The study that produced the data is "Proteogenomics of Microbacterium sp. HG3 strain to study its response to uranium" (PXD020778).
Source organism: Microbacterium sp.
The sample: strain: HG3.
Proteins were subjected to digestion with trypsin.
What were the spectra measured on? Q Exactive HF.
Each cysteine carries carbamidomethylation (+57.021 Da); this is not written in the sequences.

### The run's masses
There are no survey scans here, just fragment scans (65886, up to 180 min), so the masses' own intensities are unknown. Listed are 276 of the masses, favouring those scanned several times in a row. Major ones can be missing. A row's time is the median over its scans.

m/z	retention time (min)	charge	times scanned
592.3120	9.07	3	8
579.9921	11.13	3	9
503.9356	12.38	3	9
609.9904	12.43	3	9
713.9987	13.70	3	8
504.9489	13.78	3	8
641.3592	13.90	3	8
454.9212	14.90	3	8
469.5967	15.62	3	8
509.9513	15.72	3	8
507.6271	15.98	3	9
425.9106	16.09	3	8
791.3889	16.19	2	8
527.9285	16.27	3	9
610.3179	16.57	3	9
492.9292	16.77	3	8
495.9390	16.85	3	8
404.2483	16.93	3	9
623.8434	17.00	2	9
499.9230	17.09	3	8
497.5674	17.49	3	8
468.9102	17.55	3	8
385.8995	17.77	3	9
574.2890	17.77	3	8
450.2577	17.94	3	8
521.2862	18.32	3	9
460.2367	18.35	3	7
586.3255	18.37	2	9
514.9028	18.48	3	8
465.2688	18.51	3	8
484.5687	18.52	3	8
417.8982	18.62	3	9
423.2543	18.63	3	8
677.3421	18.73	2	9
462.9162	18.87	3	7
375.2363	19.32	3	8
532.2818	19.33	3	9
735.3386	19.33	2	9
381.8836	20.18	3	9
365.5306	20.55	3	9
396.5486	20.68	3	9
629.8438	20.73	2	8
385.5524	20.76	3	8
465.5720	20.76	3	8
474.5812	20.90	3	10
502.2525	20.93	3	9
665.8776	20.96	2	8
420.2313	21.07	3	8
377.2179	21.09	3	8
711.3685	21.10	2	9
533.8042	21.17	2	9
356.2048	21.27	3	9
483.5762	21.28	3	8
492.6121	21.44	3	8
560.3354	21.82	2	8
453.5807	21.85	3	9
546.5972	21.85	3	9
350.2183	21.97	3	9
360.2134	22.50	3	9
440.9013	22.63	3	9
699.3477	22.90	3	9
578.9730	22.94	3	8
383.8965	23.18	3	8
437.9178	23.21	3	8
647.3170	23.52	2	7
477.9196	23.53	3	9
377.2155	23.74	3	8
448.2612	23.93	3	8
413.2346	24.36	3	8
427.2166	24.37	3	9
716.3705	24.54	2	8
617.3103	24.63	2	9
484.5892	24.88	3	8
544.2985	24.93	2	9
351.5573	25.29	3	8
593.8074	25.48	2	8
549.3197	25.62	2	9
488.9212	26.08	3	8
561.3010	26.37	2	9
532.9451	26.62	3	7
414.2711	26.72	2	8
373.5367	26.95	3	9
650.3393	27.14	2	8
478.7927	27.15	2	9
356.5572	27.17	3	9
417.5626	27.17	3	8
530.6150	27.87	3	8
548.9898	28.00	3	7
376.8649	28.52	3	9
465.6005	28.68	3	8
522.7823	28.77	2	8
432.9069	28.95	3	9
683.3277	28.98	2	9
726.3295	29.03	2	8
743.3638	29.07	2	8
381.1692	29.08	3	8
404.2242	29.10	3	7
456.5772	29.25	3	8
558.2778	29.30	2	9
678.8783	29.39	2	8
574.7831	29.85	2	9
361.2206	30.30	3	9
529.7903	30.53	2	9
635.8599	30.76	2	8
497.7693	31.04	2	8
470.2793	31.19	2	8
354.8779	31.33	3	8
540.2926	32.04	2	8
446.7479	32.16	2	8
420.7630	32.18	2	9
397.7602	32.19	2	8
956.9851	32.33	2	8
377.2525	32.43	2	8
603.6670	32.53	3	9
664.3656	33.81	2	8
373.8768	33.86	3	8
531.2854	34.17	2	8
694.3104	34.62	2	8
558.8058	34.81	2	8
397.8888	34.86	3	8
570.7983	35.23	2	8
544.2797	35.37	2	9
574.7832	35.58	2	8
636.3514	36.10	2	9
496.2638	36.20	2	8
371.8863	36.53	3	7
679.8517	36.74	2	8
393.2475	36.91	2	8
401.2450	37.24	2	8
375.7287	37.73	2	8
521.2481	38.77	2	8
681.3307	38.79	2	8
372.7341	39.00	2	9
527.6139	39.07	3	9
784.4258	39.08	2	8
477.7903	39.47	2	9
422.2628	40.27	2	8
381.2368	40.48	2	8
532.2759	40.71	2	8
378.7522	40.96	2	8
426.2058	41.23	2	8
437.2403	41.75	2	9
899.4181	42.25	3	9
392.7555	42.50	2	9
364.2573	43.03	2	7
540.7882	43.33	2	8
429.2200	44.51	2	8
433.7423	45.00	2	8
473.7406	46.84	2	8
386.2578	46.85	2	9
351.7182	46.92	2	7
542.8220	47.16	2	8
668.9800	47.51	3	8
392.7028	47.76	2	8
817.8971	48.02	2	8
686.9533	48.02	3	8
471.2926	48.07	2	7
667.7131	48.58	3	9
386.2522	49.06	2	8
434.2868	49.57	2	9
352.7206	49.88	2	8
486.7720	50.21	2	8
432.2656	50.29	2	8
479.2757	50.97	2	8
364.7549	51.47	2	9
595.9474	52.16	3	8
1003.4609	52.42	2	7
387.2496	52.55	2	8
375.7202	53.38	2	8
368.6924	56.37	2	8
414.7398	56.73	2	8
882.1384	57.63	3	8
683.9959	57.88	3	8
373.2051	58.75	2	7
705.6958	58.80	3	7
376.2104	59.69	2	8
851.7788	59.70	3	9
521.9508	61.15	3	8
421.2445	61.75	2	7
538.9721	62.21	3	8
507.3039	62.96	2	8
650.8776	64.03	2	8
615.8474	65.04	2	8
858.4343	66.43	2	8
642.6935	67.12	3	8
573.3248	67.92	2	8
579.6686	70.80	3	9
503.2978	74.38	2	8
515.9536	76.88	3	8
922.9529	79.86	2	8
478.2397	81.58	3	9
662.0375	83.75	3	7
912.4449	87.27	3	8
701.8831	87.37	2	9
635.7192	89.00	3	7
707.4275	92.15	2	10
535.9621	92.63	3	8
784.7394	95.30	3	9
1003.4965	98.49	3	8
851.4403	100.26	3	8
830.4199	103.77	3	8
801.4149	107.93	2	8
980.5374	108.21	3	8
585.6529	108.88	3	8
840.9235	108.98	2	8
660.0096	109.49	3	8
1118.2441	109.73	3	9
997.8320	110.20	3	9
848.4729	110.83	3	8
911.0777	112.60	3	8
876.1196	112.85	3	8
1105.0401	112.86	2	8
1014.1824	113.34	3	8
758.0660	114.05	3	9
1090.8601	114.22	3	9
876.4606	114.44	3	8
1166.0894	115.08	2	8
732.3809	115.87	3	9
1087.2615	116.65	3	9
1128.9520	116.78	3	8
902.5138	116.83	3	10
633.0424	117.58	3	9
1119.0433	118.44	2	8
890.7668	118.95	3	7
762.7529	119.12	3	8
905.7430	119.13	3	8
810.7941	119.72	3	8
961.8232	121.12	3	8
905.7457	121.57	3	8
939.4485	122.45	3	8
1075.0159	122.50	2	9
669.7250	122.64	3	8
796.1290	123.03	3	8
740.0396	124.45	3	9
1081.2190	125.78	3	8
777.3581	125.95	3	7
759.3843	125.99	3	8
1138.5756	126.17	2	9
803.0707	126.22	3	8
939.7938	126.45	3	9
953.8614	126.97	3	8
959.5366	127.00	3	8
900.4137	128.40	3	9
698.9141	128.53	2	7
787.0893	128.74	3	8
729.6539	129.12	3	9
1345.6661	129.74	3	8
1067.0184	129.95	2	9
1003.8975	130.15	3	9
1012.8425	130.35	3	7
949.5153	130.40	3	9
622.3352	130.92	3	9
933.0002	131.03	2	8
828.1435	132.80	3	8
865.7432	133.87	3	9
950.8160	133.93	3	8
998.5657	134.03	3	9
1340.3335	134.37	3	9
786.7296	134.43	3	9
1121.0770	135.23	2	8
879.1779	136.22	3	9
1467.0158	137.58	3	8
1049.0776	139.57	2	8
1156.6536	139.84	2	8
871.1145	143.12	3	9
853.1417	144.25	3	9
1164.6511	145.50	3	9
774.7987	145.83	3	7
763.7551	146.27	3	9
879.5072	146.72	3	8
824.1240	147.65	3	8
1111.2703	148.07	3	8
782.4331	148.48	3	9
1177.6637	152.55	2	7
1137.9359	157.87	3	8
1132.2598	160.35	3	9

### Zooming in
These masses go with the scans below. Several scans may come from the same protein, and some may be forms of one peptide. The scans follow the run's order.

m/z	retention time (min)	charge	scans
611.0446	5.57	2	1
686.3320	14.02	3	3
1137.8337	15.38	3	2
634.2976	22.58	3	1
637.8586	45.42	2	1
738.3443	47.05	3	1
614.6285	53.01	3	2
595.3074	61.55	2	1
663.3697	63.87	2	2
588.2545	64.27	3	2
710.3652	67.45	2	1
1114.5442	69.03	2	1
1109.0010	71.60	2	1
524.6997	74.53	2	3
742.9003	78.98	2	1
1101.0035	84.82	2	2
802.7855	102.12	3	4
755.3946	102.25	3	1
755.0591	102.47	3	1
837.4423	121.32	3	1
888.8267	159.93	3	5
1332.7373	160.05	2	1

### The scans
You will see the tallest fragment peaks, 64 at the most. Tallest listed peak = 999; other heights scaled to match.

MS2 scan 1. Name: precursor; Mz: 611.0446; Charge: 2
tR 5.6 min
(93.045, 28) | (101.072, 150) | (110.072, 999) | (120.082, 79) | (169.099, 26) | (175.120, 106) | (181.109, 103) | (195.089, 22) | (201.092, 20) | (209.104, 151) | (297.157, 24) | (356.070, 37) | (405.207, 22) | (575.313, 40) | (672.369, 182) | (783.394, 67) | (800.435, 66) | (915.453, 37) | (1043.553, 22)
Annotated peaks: -
Assignment: unidentified

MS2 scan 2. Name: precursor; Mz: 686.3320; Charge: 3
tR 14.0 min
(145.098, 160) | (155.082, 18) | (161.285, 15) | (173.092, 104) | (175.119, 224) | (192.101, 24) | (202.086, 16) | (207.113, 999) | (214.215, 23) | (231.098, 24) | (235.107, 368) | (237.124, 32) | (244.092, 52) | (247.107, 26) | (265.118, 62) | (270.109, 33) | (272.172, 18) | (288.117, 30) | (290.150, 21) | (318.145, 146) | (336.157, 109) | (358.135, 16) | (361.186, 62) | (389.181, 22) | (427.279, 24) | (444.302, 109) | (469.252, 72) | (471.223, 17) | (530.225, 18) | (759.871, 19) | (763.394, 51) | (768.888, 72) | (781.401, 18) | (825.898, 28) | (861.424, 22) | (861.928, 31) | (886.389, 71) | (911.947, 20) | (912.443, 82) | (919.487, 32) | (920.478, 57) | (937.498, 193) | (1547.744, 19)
Annotated peaks:
m/z 145.098: int. TA-CO
m/z 155.082: int. GP
m/z 173.092: int. TA
m/z 175.119: y1
m/z 207.113: a2
m/z 235.107: b2
m/z 237.124: int. YT-CO
m/z 244.092: int. DQ
m/z 247.107: int. YT-H2O
m/z 265.118: int. YT
m/z 270.109: int. DGP
m/z 288.117: int. TAD
m/z 318.145: b3-H2O
m/z 336.157: b3
m/z 358.135: int. DQN
m/z 389.181: b4-H2O
m/z 427.279: y3-NH3
m/z 444.302: y3
m/z 469.252: y8++
m/z 471.223: int. DQNL
m/z 759.871: y13-NH3++
m/z 825.898: y14++
m/z 861.424: y15++
m/z 861.928: y15++ M+1
m/z 911.947: y16++
m/z 919.487: y8-H2O
m/z 920.478: y8-NH3
m/z 937.498: y8
Assignment: AYTADQNLQDGPHSDLRR - 90%
Source protein: Type I glyceraldehyde-3-phosphate dehydrogenase (gap, A0ACD4B9X8, Microbacterium maritypicum)

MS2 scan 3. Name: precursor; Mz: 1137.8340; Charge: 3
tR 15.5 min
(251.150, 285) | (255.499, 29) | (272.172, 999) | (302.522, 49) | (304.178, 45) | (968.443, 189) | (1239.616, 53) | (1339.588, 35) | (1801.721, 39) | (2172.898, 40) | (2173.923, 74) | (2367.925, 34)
Annotated peaks:
m/z 251.150: b2
m/z 272.172: y2
m/z 304.178: b3-H2O
m/z 1239.616: y12
m/z 1801.721: b18
m/z 2172.898: b22
Assignment: HIAASDSETDTSTDAPSDGQADPSEGAPTGRDPR - 60%

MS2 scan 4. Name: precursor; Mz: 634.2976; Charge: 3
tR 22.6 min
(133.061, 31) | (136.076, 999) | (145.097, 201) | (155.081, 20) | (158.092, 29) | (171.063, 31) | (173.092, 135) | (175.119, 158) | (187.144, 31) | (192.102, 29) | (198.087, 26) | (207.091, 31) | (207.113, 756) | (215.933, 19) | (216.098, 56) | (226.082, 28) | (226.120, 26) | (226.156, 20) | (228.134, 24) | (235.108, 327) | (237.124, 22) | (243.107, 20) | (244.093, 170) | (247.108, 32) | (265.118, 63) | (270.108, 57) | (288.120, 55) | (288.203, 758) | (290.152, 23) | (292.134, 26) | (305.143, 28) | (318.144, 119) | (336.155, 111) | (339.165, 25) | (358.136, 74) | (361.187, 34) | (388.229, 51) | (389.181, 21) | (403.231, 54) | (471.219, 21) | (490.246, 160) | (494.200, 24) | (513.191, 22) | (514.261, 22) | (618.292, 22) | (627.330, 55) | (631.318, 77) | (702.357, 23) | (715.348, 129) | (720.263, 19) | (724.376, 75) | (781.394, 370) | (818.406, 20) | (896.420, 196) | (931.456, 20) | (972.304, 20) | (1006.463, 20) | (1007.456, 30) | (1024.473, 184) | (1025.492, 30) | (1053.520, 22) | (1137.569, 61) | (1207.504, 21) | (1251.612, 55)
Relative to scan 2, the neutral mass is about 156.10 Da lighter. Recurring here: scan 2's b2, b3 and y1. Moved by the same mass: scan 2's y3 to 288.203 (y2 here), y8 to 781.394 (y7 here).
Annotated peaks:
m/z 136.076: immonium Y
m/z 145.097: int. TA-CO
m/z 155.081: int. GP
m/z 158.092: y1-NH3
m/z 173.092: int. TA
m/z 175.119: y1
m/z 207.113: a2
m/z 216.098: int. DQ-CO
m/z 228.134: int. NL
m/z 235.108: b2
m/z 237.124: y4-NH3++
m/z 243.107: int. QN
m/z 244.093: int. DQ
m/z 247.108: int. YT-H2O
m/z 265.118: int. YT
m/z 270.108: int. DGP
m/z 288.120: int. TAD
m/z 288.203: y2
m/z 318.144: b3-H2O
m/z 336.155: b3
m/z 358.136: int. DQN
m/z 389.181: b4-H2O
m/z 403.231: y3
m/z 471.219: int. DQNL
m/z 627.330: y5
m/z 724.376: y6
m/z 781.394: y7
m/z 896.420: y8
m/z 1006.463: y9-H2O
m/z 1007.456: y9-NH3
m/z 1024.473: y9
m/z 1137.569: y10
m/z 1251.612: y11
Assignment: AYTADQNLQDGPHSDLR - 99%
Source protein: Type I glyceraldehyde-3-phosphate dehydrogenase (gap, A0ACD4B9X8, Microbacterium maritypicum)

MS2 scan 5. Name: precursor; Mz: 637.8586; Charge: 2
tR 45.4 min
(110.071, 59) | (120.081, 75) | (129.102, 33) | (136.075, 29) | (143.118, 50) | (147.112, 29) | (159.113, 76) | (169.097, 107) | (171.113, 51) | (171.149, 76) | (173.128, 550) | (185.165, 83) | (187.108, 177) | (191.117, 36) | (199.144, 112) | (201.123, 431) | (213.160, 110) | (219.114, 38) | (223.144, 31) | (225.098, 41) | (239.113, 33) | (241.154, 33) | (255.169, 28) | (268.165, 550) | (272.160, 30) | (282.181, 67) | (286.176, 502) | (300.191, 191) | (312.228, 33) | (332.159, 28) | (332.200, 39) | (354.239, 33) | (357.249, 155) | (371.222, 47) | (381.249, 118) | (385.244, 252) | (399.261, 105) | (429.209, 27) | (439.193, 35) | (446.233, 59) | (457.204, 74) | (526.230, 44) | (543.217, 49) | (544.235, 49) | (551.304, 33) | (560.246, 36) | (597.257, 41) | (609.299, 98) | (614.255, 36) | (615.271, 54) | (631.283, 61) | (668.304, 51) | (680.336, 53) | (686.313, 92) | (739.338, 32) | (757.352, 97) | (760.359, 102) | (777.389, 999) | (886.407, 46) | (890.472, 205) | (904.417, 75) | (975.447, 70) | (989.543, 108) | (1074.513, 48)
Annotated peaks:
m/z 129.102: y1-H2O
m/z 136.075: immonium Y
m/z 147.112: y1
m/z 159.113: a2
m/z 169.097: b2-H2O
m/z 171.149: int. VV-CO
m/z 185.165: int. VI-CO
m/z 187.108: b2
m/z 199.144: int. VV
m/z 201.123: y2-NH3
m/z 213.160: int. VI
m/z 268.165: b3-H2O
m/z 282.181: int. IPA
m/z 286.176: b3
m/z 312.228: int. VVI
m/z 332.159: y6-NH3++
m/z 357.249: a4
m/z 381.249: int. VIPA
m/z 385.244: b4
m/z 399.261: int. SVVI
m/z 429.209: y4-NH3
m/z 446.233: y4
m/z 560.246: int. PAYNN
m/z 609.299: y5
m/z 631.283: int. PAYNNA
m/z 680.336: y6
m/z 760.359: y7-NH3
m/z 777.389: y7
m/z 890.472: y8
m/z 989.543: y9
Assignment: VSVVIPAYNNAK - 99%
Probable second peptide in the scan: SIVAFAAASHTEA, charge 2, m/z 637.82; its peaks: b3 300.191, y4 457.204, y5 544.235, y6 615.271, y7 686.313, y8 757.352, y9 904.417, y10 975.447

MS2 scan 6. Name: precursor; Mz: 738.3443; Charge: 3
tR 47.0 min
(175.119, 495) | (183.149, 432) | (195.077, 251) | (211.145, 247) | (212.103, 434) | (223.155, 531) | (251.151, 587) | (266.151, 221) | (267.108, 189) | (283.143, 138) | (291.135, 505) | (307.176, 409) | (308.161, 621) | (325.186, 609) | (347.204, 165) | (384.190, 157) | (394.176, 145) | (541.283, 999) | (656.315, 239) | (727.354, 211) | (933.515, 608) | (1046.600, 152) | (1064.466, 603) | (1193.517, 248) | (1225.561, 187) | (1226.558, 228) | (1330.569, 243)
Annotated peaks:
m/z 175.119: y1
m/z 183.149: int. PL-CO
m/z 195.077: b2-NH3
m/z 211.145: int. PL
m/z 212.103: b2
m/z 267.108: int. HE
m/z 307.176: b3-H2O
m/z 308.161: b3-NH3
m/z 325.186: b3
m/z 347.204: y3
m/z 541.283: y5
m/z 656.315: y6
m/z 727.354: y7
m/z 1064.466: y10
m/z 1193.517: y11
m/z 1330.569: y12
Assignment: NPLYFTFHESSYADGHATR - 90%

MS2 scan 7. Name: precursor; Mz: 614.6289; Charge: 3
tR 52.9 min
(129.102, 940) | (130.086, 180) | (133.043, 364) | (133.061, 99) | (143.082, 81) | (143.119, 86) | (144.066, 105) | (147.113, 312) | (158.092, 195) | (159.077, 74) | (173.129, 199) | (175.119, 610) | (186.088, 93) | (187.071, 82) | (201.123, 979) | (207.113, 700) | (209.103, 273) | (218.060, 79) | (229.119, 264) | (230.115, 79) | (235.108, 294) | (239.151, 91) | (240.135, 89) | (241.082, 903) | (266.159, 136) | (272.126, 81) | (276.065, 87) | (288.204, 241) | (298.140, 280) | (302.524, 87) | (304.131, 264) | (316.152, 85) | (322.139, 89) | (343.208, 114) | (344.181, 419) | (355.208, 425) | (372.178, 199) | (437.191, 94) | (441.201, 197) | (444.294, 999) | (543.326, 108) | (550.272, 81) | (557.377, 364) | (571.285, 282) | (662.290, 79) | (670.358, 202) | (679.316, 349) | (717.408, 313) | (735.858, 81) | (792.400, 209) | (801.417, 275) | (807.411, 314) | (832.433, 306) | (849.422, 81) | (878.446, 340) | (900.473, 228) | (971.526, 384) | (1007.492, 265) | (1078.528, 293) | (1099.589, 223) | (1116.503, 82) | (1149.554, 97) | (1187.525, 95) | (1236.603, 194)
Annotated peaks:
m/z 129.102: y1-H2O
m/z 130.086: y1-NH3
m/z 144.066: b1
m/z 147.113: y1
m/z 230.115: int. SAA
m/z 241.082: b2-H2O
m/z 266.159: y2-H2O
m/z 272.126: int. AAE
m/z 298.140: int. DIS-H2O
m/z 304.131: int. SFS-H2O
m/z 316.152: int. DIS
m/z 322.139: int. SFS
m/z 344.181: a3
m/z 355.208: y3
m/z 372.178: b3
m/z 441.201: b4-H2O
m/z 571.285: y5
m/z 670.358: y6
m/z 735.858: y14++
m/z 792.400: y15++
m/z 807.411: y7
m/z 878.446: y8
m/z 1007.492: y9
m/z 1078.528: y10
m/z 1149.554: y11
m/z 1236.603: y12
Assignment: [+42.0106]-TDISFSAAEAHVTDAHK - 99%

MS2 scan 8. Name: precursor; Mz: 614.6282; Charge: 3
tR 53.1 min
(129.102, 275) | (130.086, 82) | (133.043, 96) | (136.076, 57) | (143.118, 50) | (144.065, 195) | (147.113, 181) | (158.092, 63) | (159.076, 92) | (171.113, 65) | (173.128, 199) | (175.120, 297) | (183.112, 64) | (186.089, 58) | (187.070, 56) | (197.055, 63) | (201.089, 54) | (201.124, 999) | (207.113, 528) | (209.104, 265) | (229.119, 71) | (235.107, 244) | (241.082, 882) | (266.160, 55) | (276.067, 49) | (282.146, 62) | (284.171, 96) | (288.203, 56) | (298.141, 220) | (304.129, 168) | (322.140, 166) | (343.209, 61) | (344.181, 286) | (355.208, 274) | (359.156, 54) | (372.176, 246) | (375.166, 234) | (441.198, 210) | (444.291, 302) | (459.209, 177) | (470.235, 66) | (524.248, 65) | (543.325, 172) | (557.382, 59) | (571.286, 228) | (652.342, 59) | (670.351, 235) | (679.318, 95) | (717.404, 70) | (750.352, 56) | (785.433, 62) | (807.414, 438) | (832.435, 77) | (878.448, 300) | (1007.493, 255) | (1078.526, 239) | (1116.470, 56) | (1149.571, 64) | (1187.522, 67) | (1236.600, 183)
Same precursor as scan 7 and at about the same time. Shared peaks include scan 7's y5, y6, y7, y8, y9, y10, y11 and y12.
Annotated peaks:
m/z 129.102: y1-H2O
m/z 130.086: y1-NH3
m/z 144.065: b1
m/z 147.113: y1
m/z 159.076: int. SA
m/z 173.128: int. IS-CO
m/z 183.112: int. IS-H2O
m/z 187.070: int. DA
m/z 201.089: int. AE
m/z 201.124: int. IS
m/z 207.113: int. SF-CO
m/z 209.104: int. AH
m/z 229.119: int. DI
m/z 235.107: int. SF
m/z 241.082: b2-H2O
m/z 266.160: y2-H2O
m/z 284.171: y2
m/z 304.129: int. SFS-H2O
m/z 322.140: int. SFS
m/z 344.181: a3
m/z 355.208: y3
m/z 359.156: int. SAAE
m/z 372.176: b3
m/z 441.198: b4-H2O
m/z 459.209: b4
m/z 470.235: y4
m/z 571.286: y5
m/z 652.342: y6-H2O
m/z 670.351: y6
m/z 807.414: y7
m/z 878.448: y8
m/z 1007.493: y9
m/z 1078.526: y10
m/z 1149.571: y11
m/z 1236.600: y12
Assignment: [+42.0106]-TDISFSAAEAHVTDAHK - 99%

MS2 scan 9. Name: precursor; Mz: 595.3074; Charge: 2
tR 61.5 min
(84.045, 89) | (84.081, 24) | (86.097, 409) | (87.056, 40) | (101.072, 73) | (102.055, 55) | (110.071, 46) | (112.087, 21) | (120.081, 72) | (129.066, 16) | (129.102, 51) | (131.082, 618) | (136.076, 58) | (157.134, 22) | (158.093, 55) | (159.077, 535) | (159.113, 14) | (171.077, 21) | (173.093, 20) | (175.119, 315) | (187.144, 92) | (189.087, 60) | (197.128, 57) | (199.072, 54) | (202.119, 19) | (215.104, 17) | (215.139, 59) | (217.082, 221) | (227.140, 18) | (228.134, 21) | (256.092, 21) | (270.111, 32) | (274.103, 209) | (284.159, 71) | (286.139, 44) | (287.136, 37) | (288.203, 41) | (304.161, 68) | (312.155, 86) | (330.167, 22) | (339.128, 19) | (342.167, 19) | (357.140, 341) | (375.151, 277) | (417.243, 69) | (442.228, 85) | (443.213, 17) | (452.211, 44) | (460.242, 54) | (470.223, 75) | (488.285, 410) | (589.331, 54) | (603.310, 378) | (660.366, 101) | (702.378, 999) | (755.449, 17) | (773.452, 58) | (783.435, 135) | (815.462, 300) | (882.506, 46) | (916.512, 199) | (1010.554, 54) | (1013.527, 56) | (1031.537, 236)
Annotated peaks:
m/z 84.045: immonium E-H2O
m/z 86.097: immonium L/I
m/z 102.055: immonium E
m/z 112.087: immonium R-NH3
m/z 131.082: a2
m/z 158.093: y1-NH3
m/z 159.077: b2
m/z 175.119: y1
m/z 187.144: int. TI-CO
m/z 189.087: int. DT-CO
m/z 197.128: int. TI-H2O
m/z 199.072: int. DT-H2O
m/z 215.104: int. VD
m/z 215.139: int. TI
m/z 217.082: int. DT
m/z 256.092: b3-H2O
m/z 274.103: b3
m/z 286.139: int. VDA
m/z 287.136: y2-NH3
m/z 304.161: y2
m/z 312.155: int. DTI-H2O
m/z 330.167: int. DTI
m/z 357.140: b4-H2O
m/z 375.151: b4
m/z 417.243: y3
m/z 470.223: b5-H2O
m/z 488.285: y4
m/z 603.310: y5
m/z 702.378: y6
m/z 815.462: y7
m/z 916.512: y8
m/z 1013.527: y9-H2O
m/z 1031.537: y9
Assignment: SADTIVDALER - 99%

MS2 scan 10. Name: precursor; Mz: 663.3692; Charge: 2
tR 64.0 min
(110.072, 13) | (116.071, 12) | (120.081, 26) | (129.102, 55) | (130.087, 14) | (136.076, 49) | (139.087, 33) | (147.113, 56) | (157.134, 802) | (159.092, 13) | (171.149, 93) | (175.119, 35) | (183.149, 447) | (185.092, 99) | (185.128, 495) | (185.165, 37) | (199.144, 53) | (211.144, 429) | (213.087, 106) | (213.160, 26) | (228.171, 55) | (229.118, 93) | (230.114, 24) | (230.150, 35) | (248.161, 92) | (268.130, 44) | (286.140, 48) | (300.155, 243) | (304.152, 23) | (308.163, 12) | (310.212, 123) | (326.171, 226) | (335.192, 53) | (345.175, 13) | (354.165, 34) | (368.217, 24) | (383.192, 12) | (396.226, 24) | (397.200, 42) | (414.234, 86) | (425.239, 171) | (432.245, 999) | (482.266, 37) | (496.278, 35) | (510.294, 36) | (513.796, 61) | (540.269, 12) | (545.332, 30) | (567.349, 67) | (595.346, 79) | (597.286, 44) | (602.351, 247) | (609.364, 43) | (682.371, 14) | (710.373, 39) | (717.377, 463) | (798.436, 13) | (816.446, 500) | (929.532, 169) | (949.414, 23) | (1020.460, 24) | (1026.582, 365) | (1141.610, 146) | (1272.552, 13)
Annotated peaks:
m/z 129.102: y1-H2O
m/z 130.087: y1-NH3
m/z 147.113: y1
m/z 157.134: a2
m/z 183.149: int. PL-CO
m/z 185.092: int. PS
m/z 185.128: b2
m/z 185.165: int. LV-CO
m/z 211.144: int. PL
m/z 213.087: int. DP
m/z 213.160: int. LV
m/z 229.118: int. LD
m/z 230.150: y2-H2O
m/z 248.161: y2
m/z 286.140: int. DGI
m/z 300.155: b3
m/z 310.212: int. PLV
m/z 326.171: int. LDP
m/z 335.192: y3
m/z 383.192: int. DGIP
m/z 414.234: y4-H2O
m/z 425.239: int. DPLV
m/z 432.245: y4
m/z 510.294: b5
m/z 513.796: y10++
m/z 545.332: y5
m/z 595.346: int. PLVDGI
m/z 602.351: y6
m/z 609.364: b6
m/z 717.377: y7
m/z 798.436: y8-H2O
m/z 816.446: y8
m/z 929.532: y9
m/z 1026.582: y10
m/z 1141.610: y11
Assignment: ALDPLVDGIPSTK - 99%
Source protein: Imidazoleglycerol-phosphate dehydratase (hisB, A0A147F3L5, Microbacterium testaceum)

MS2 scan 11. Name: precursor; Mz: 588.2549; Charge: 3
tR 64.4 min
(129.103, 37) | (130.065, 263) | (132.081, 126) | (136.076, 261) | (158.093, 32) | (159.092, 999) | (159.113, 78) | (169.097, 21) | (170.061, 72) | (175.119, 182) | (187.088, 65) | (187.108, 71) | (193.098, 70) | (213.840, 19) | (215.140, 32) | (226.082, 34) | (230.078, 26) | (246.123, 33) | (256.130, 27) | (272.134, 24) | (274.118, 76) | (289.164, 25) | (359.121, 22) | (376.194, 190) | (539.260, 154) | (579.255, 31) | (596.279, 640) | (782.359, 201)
Annotated peaks:
m/z 136.076: immonium Y
m/z 158.093: y1-NH3
m/z 159.092: immonium W
m/z 159.113: a2
m/z 169.097: b2-H2O
m/z 175.119: y1
m/z 187.108: b2
m/z 230.078: int. DN
m/z 246.123: int. SW-CO
m/z 256.130: b3-H2O
m/z 272.134: y2-NH3
m/z 274.118: int. SW
m/z 289.164: y2
m/z 359.121: int. DNE
m/z 376.194: y3
m/z 539.260: y4
m/z 579.255: y5-NH3
m/z 596.279: y5
m/z 782.359: y6
Assignment: VSSWYDNEWGYSNR - 99%
Source protein: Type I glyceraldehyde-3-phosphate dehydrogenase (gap, A0ACD4B9X8, Microbacterium maritypicum)

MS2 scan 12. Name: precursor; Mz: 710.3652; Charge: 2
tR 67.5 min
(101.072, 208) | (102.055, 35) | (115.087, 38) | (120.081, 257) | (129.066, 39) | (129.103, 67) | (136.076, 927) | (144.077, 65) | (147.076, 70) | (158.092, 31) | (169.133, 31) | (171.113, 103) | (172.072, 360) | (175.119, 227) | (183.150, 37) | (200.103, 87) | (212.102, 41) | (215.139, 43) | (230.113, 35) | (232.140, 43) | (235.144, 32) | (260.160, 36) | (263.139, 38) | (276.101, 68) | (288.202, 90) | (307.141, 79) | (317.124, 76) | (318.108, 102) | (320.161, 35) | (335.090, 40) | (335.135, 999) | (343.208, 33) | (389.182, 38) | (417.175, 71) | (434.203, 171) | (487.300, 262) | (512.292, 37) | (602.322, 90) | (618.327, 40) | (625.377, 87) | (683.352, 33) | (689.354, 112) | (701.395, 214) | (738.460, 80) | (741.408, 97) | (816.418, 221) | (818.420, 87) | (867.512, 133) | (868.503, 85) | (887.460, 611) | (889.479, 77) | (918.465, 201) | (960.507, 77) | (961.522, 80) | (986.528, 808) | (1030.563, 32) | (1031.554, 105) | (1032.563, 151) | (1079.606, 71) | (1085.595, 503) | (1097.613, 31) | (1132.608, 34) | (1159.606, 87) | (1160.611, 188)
Annotated peaks:
m/z 136.076: immonium Y
m/z 144.077: a2
m/z 158.092: y1-NH3
m/z 171.113: int. VA
m/z 172.072: b2
m/z 175.119: y1
m/z 232.140: y2
m/z 235.144: int. YV-CO
m/z 263.139: int. YV
m/z 307.141: a3
m/z 317.124: b3-H2O
m/z 318.108: b3-NH3
m/z 320.161: int. GYV
m/z 335.135: b3
m/z 417.175: b4-NH3
m/z 434.203: b4
m/z 487.300: y5
m/z 602.322: y6
m/z 701.395: y7
m/z 816.418: y8
m/z 887.460: y9
m/z 986.528: y10
m/z 1085.595: y11
Assignment: NGYVVADVDAALGR - 99%

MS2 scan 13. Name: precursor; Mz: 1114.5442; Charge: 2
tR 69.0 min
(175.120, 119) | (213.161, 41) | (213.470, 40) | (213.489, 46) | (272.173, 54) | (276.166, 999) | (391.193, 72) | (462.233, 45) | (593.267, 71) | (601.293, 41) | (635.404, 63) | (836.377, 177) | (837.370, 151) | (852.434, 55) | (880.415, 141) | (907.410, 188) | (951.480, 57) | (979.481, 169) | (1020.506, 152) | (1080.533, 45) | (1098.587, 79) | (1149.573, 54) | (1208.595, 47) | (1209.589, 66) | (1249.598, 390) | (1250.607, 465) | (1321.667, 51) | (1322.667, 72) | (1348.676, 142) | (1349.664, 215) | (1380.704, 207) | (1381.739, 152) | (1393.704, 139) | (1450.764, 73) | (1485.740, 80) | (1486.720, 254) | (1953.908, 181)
Annotated peaks:
m/z 175.120: y1
m/z 213.161: b2
m/z 276.166: y2
m/z 391.193: y3
m/z 462.233: y4
m/z 593.267: y5
m/z 836.377: y7
m/z 880.415: b8
m/z 907.410: y8
m/z 979.481: b9
m/z 1020.506: y9
m/z 1080.533: b10
m/z 1208.595: b11
m/z 1209.589: b11 M+1
m/z 1249.598: y11
m/z 1250.607: y11 M+1
m/z 1321.667: b12
m/z 1322.667: b12 M+1
m/z 1348.676: y12
m/z 1485.740: y13
Assignment: VLGSEQEHVTQLAGWMADTR - 99%

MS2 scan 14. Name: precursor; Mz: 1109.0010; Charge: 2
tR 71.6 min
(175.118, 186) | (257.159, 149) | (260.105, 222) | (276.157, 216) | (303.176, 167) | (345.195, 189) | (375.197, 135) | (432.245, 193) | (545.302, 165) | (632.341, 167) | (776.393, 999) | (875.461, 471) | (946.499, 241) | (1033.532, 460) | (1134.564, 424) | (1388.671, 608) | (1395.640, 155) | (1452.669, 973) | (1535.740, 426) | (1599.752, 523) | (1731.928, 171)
Annotated peaks:
m/z 175.118: y1
m/z 375.197: y3
m/z 545.302: y5
m/z 632.341: y6
m/z 776.393: y8
m/z 875.461: y9
m/z 946.499: y10
m/z 1033.532: y11
m/z 1134.564: y12
m/z 1388.671: y16-CH4SO
m/z 1395.640: y15
m/z 1452.669: y16
m/z 1535.740: y17-CH4SO
m/z 1599.752: y17
Assignment: GGGLSDMFGGGM[+15.9949]TSAVGSSGLAER - 99%
Source protein: Preprotein translocase subunit SecG (secG, A0ACD4BAS0, Microbacterium maritypicum)

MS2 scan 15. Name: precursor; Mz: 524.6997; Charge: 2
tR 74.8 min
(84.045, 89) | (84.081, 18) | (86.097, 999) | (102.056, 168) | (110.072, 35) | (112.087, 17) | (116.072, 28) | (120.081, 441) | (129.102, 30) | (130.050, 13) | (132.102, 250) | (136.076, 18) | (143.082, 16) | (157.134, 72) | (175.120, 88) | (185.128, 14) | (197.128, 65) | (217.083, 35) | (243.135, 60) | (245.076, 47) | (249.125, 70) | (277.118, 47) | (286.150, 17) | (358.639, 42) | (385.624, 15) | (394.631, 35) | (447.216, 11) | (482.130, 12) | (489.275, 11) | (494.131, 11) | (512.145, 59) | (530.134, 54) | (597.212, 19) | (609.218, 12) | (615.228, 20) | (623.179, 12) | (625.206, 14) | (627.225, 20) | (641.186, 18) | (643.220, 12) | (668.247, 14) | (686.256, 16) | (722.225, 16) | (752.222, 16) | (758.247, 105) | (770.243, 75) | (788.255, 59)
Annotated peaks: -
Assignment: no peptide assigned

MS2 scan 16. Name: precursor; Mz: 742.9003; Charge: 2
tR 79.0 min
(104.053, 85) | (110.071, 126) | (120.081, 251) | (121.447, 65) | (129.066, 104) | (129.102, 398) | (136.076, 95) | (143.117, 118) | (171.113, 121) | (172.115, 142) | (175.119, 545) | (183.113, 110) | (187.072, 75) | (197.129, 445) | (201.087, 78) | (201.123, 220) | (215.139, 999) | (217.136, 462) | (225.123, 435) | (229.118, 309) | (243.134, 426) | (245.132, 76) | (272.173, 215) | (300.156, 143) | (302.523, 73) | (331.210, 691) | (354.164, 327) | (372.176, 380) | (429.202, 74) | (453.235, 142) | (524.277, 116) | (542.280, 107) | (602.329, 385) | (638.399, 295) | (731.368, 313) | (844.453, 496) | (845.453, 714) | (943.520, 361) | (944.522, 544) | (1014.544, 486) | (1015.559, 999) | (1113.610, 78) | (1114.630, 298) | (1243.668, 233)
Annotated peaks:
m/z 143.117: int. VA-CO
m/z 171.113: int. VA
m/z 175.119: y1
m/z 187.072: int. EG
m/z 201.123: int. EV-CO
m/z 215.139: a2
m/z 225.123: b2-H2O
m/z 229.118: int. EV
m/z 243.134: b2
m/z 300.156: int. EVA
m/z 331.210: y3
m/z 354.164: b3-H2O
m/z 372.176: b3
m/z 429.202: y4-NH3
m/z 453.235: b4-H2O
m/z 524.277: b5-H2O
m/z 542.280: b5
m/z 602.329: y6
m/z 731.368: y7
m/z 844.453: y8
m/z 943.520: y9
m/z 1014.544: y10
Assignment: EIEVAVLEGVDGVR - 99%

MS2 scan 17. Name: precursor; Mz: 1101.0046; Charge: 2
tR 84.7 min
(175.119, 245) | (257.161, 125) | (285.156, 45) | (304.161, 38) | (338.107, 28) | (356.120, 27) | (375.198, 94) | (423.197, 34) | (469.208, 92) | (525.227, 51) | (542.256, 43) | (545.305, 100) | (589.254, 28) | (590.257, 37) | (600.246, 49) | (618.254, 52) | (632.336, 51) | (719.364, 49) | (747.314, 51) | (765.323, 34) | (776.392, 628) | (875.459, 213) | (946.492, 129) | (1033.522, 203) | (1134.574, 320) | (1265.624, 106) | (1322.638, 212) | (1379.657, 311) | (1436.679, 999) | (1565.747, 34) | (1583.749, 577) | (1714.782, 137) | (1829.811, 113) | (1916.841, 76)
Against scan 14, the neutral mass is about 15.99 Da lighter. The peaks in common include scan 14's y3, y5, y6, y8, y9, y10, y11 and y12. Moved by the same mass: scan 14's y15 to 1379.657, y16 to 1436.679, y17 to 1583.749.
Annotated peaks:
m/z 175.119: y1
m/z 257.161: a4
m/z 285.156: b4
m/z 304.161: y2
m/z 375.198: y3
m/z 469.208: b6-H2O
m/z 545.305: y5
m/z 590.257: a7
m/z 600.246: b7-H2O
m/z 618.254: b7
m/z 632.336: y6
m/z 719.364: y7
m/z 747.314: b8-H2O
m/z 765.323: b8
m/z 776.392: y8
m/z 875.459: y9
m/z 946.492: y10
m/z 1033.522: y11
m/z 1134.574: y12
m/z 1265.624: y13
m/z 1322.638: y14
m/z 1379.657: y15
m/z 1436.679: y16
m/z 1565.747: y17-H2O
m/z 1583.749: y17
m/z 1714.782: y18
m/z 1829.811: y19
m/z 1916.841: y20
Assignment: GGGLSDMFGGGMTSAVGSSGLAER - 99%
Source protein: Preprotein translocase subunit SecG (secG, A0ACD4BAS0, Microbacterium maritypicum)

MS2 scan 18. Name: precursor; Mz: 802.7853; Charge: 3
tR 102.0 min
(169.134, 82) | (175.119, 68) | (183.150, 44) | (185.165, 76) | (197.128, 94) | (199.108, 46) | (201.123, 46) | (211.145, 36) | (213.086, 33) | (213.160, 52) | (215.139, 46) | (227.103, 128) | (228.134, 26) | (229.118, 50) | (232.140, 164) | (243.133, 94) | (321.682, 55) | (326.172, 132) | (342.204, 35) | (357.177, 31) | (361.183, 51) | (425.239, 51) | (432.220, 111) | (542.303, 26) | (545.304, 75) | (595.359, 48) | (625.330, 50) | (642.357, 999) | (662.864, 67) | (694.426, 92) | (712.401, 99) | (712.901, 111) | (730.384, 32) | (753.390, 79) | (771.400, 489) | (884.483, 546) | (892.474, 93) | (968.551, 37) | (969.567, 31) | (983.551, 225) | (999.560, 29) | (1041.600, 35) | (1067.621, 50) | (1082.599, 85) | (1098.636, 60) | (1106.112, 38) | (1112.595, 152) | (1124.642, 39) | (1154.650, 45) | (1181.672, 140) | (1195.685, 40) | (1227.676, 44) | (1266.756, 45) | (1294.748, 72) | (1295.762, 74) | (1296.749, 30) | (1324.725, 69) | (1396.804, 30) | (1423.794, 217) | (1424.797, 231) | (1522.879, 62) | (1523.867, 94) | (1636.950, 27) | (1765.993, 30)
Annotated peaks:
m/z 169.134: a2
m/z 175.119: y1
m/z 183.150: int. PL-CO
m/z 185.165: int. VL-CO
m/z 197.128: b2
m/z 199.108: int. PE-CO
m/z 201.123: int. EV-CO
m/z 211.145: int. PL
m/z 213.160: int. VL
m/z 215.139: int. LE-CO
m/z 227.103: int. PE
m/z 228.134: int. LGG
m/z 229.118: int. EV
m/z 232.140: y2
m/z 243.133: int. LE
m/z 321.682: y6++
m/z 326.172: b3
m/z 342.204: int. EVL
m/z 357.177: int. GGLE
m/z 361.183: y3
m/z 425.239: b4
m/z 432.220: y4
m/z 545.304: y5
m/z 595.359: int. PEVLR
m/z 625.330: y6-NH3
m/z 642.357: y6
m/z 694.426: b6
m/z 712.401: b13++
m/z 712.901: b13++ M+1
m/z 753.390: y7-H2O
m/z 771.400: y7
m/z 884.483: y8
m/z 983.551: y9
m/z 1067.621: b9
m/z 1112.595: y10
m/z 1124.642: b10
m/z 1181.672: b11
m/z 1266.756: a12
m/z 1294.748: b12
m/z 1295.762: b12 M+1
m/z 1423.794: b13
m/z 1424.797: b13 M+1
Assignment: VPEVLRPYLGGLEVIEPLAEGR - 99%

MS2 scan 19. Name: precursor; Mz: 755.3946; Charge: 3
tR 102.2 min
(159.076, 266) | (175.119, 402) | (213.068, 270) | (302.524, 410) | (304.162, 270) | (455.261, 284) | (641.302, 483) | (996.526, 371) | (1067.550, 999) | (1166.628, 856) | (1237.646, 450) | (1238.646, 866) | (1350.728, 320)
Annotated peaks:
m/z 159.076: int. GT
m/z 175.119: y1
m/z 304.162: y2
m/z 641.302: y5
m/z 996.526: y8
m/z 1067.550: y9
m/z 1166.628: y10
m/z 1237.646: y11
m/z 1238.646: y11 M+1
m/z 1350.728: y12
Assignment: AGTQDVAGAAALAVALELAEHER selected as M+1 - 90%

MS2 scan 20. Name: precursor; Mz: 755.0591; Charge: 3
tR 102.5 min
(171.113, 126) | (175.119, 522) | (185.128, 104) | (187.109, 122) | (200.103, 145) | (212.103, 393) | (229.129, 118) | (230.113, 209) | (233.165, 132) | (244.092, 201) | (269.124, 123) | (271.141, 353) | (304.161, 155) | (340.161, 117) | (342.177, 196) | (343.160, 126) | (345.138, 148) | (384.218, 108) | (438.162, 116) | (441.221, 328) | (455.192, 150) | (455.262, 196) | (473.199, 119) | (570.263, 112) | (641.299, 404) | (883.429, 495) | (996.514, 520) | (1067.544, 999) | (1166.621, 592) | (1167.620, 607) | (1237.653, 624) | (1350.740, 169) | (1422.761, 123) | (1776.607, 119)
Annotated peaks:
m/z 171.113: int. VA
m/z 175.119: y1
m/z 185.128: int. AL
m/z 200.103: int. AGA
m/z 212.103: b3-H2O
m/z 230.113: b3
m/z 244.092: int. QD
m/z 271.141: int. AGAA
m/z 304.161: y2
m/z 340.161: b4-H2O
m/z 343.160: int. QDV
m/z 345.138: int. TQD
m/z 441.221: y3
m/z 455.192: b5-H2O
m/z 473.199: b5
m/z 570.263: y4
m/z 641.299: y5
m/z 883.429: y7
m/z 996.514: y8
m/z 1067.544: y9
m/z 1166.621: y10
m/z 1167.620: y10 M+1
m/z 1237.653: y11
m/z 1350.740: y12
Assignment: AGTQDVAGAAALAVALELAEHER - 99%

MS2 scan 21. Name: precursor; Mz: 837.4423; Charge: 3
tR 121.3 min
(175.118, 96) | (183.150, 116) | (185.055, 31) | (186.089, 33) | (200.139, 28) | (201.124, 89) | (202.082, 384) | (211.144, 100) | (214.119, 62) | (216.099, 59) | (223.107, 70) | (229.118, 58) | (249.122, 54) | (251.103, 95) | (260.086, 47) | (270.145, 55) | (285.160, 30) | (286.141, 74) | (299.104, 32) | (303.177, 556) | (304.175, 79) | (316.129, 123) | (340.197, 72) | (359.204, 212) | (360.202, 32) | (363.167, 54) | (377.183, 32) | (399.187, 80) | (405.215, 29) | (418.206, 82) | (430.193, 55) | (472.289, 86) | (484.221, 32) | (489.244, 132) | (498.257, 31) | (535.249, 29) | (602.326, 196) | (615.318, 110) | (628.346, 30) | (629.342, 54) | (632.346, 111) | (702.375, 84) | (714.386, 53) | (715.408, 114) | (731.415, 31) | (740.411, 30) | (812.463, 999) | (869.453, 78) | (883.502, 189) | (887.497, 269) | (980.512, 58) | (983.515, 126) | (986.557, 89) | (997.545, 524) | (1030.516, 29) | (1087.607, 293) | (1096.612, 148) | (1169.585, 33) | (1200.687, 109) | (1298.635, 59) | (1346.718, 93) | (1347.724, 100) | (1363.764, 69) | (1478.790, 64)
Annotated peaks: -
Assignment: unknown

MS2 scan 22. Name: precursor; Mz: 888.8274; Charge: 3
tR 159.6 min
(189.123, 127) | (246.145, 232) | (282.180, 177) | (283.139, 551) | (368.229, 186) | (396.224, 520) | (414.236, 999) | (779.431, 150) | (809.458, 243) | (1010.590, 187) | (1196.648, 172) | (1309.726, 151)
Annotated peaks:
m/z 246.145: y2
m/z 282.180: int. LPA
m/z 283.139: int. PAN
m/z 396.224: y4-H2O
m/z 414.236: y4
m/z 809.458: y8
m/z 1010.590: b10
m/z 1196.648: b12
m/z 1309.726: b13
Assignment: VALTALQELAADLYAGGVVPANLPALN - 60%

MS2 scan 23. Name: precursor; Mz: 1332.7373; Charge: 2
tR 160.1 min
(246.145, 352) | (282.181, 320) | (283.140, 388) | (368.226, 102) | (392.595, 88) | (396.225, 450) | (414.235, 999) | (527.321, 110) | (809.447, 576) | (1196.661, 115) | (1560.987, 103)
Annotated peaks:
m/z 246.145: y2
m/z 282.181: int. LPA
m/z 283.140: int. PAN
m/z 396.225: y4-H2O
m/z 414.235: y4
m/z 527.321: y5
m/z 809.447: y8
m/z 1196.661: b12
Assignment: VALTALQELAADLYAGGVVPANLPALN - 60%

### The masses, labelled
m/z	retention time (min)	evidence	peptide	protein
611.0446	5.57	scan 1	unassigned	-
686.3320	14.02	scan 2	AYTADQNLQDGPHSDLRR	gap
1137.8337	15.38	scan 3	HIAASDSETDTSTDAPSDGQADPSEGAPTGRDPR (uncertain)	-
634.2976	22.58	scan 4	AYTADQNLQDGPHSDLR	gap
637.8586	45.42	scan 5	VSVVIPAYNNAK	-
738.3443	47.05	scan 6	NPLYFTFHESSYADGHATR	-
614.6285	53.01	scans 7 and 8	[+42.0106]-TDISFSAAEAHVTDAHK	-
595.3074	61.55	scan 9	SADTIVDALER	-
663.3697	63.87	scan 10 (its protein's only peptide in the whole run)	ALDPLVDGIPSTK	hisB (rests on one peptide)
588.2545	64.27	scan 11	VSSWYDNEWGYSNR	gap
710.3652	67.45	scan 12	NGYVVADVDAALGR	-
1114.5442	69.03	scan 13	VLGSEQEHVTQLAGWMADTR	-
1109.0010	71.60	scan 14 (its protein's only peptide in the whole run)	GGGLSDMFGGGM[+15.9949]TSAVGSSGLAER	secG (rests on one peptide)
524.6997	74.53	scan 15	unassigned	-
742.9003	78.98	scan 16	EIEVAVLEGVDGVR	-
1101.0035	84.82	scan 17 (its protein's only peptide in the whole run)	GGGLSDMFGGGMTSAVGSSGLAER	secG (rests on one peptide)
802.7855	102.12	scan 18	VPEVLRPYLGGLEVIEPLAEGR	-
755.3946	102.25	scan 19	AGTQDVAGAAALAVALELAEHER selected as M+1	-
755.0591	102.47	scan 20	AGTQDVAGAAALAVALELAEHER	-
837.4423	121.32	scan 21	unassigned	-
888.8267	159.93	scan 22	VALTALQELAADLYAGGVVPANLPALN (uncertain)	-
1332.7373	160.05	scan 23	VALTALQELAADLYAGGVVPANLPALN (uncertain)	-

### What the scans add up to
- Scans 2, 4 and 11: 3 peptides of Type I glyceraldehyde-3-phosphate dehydrogenase (gap, A0ACD4B9X8, Microbacterium maritypicum). These scans cover residues 181-198 and 311-324 of its 336 residues.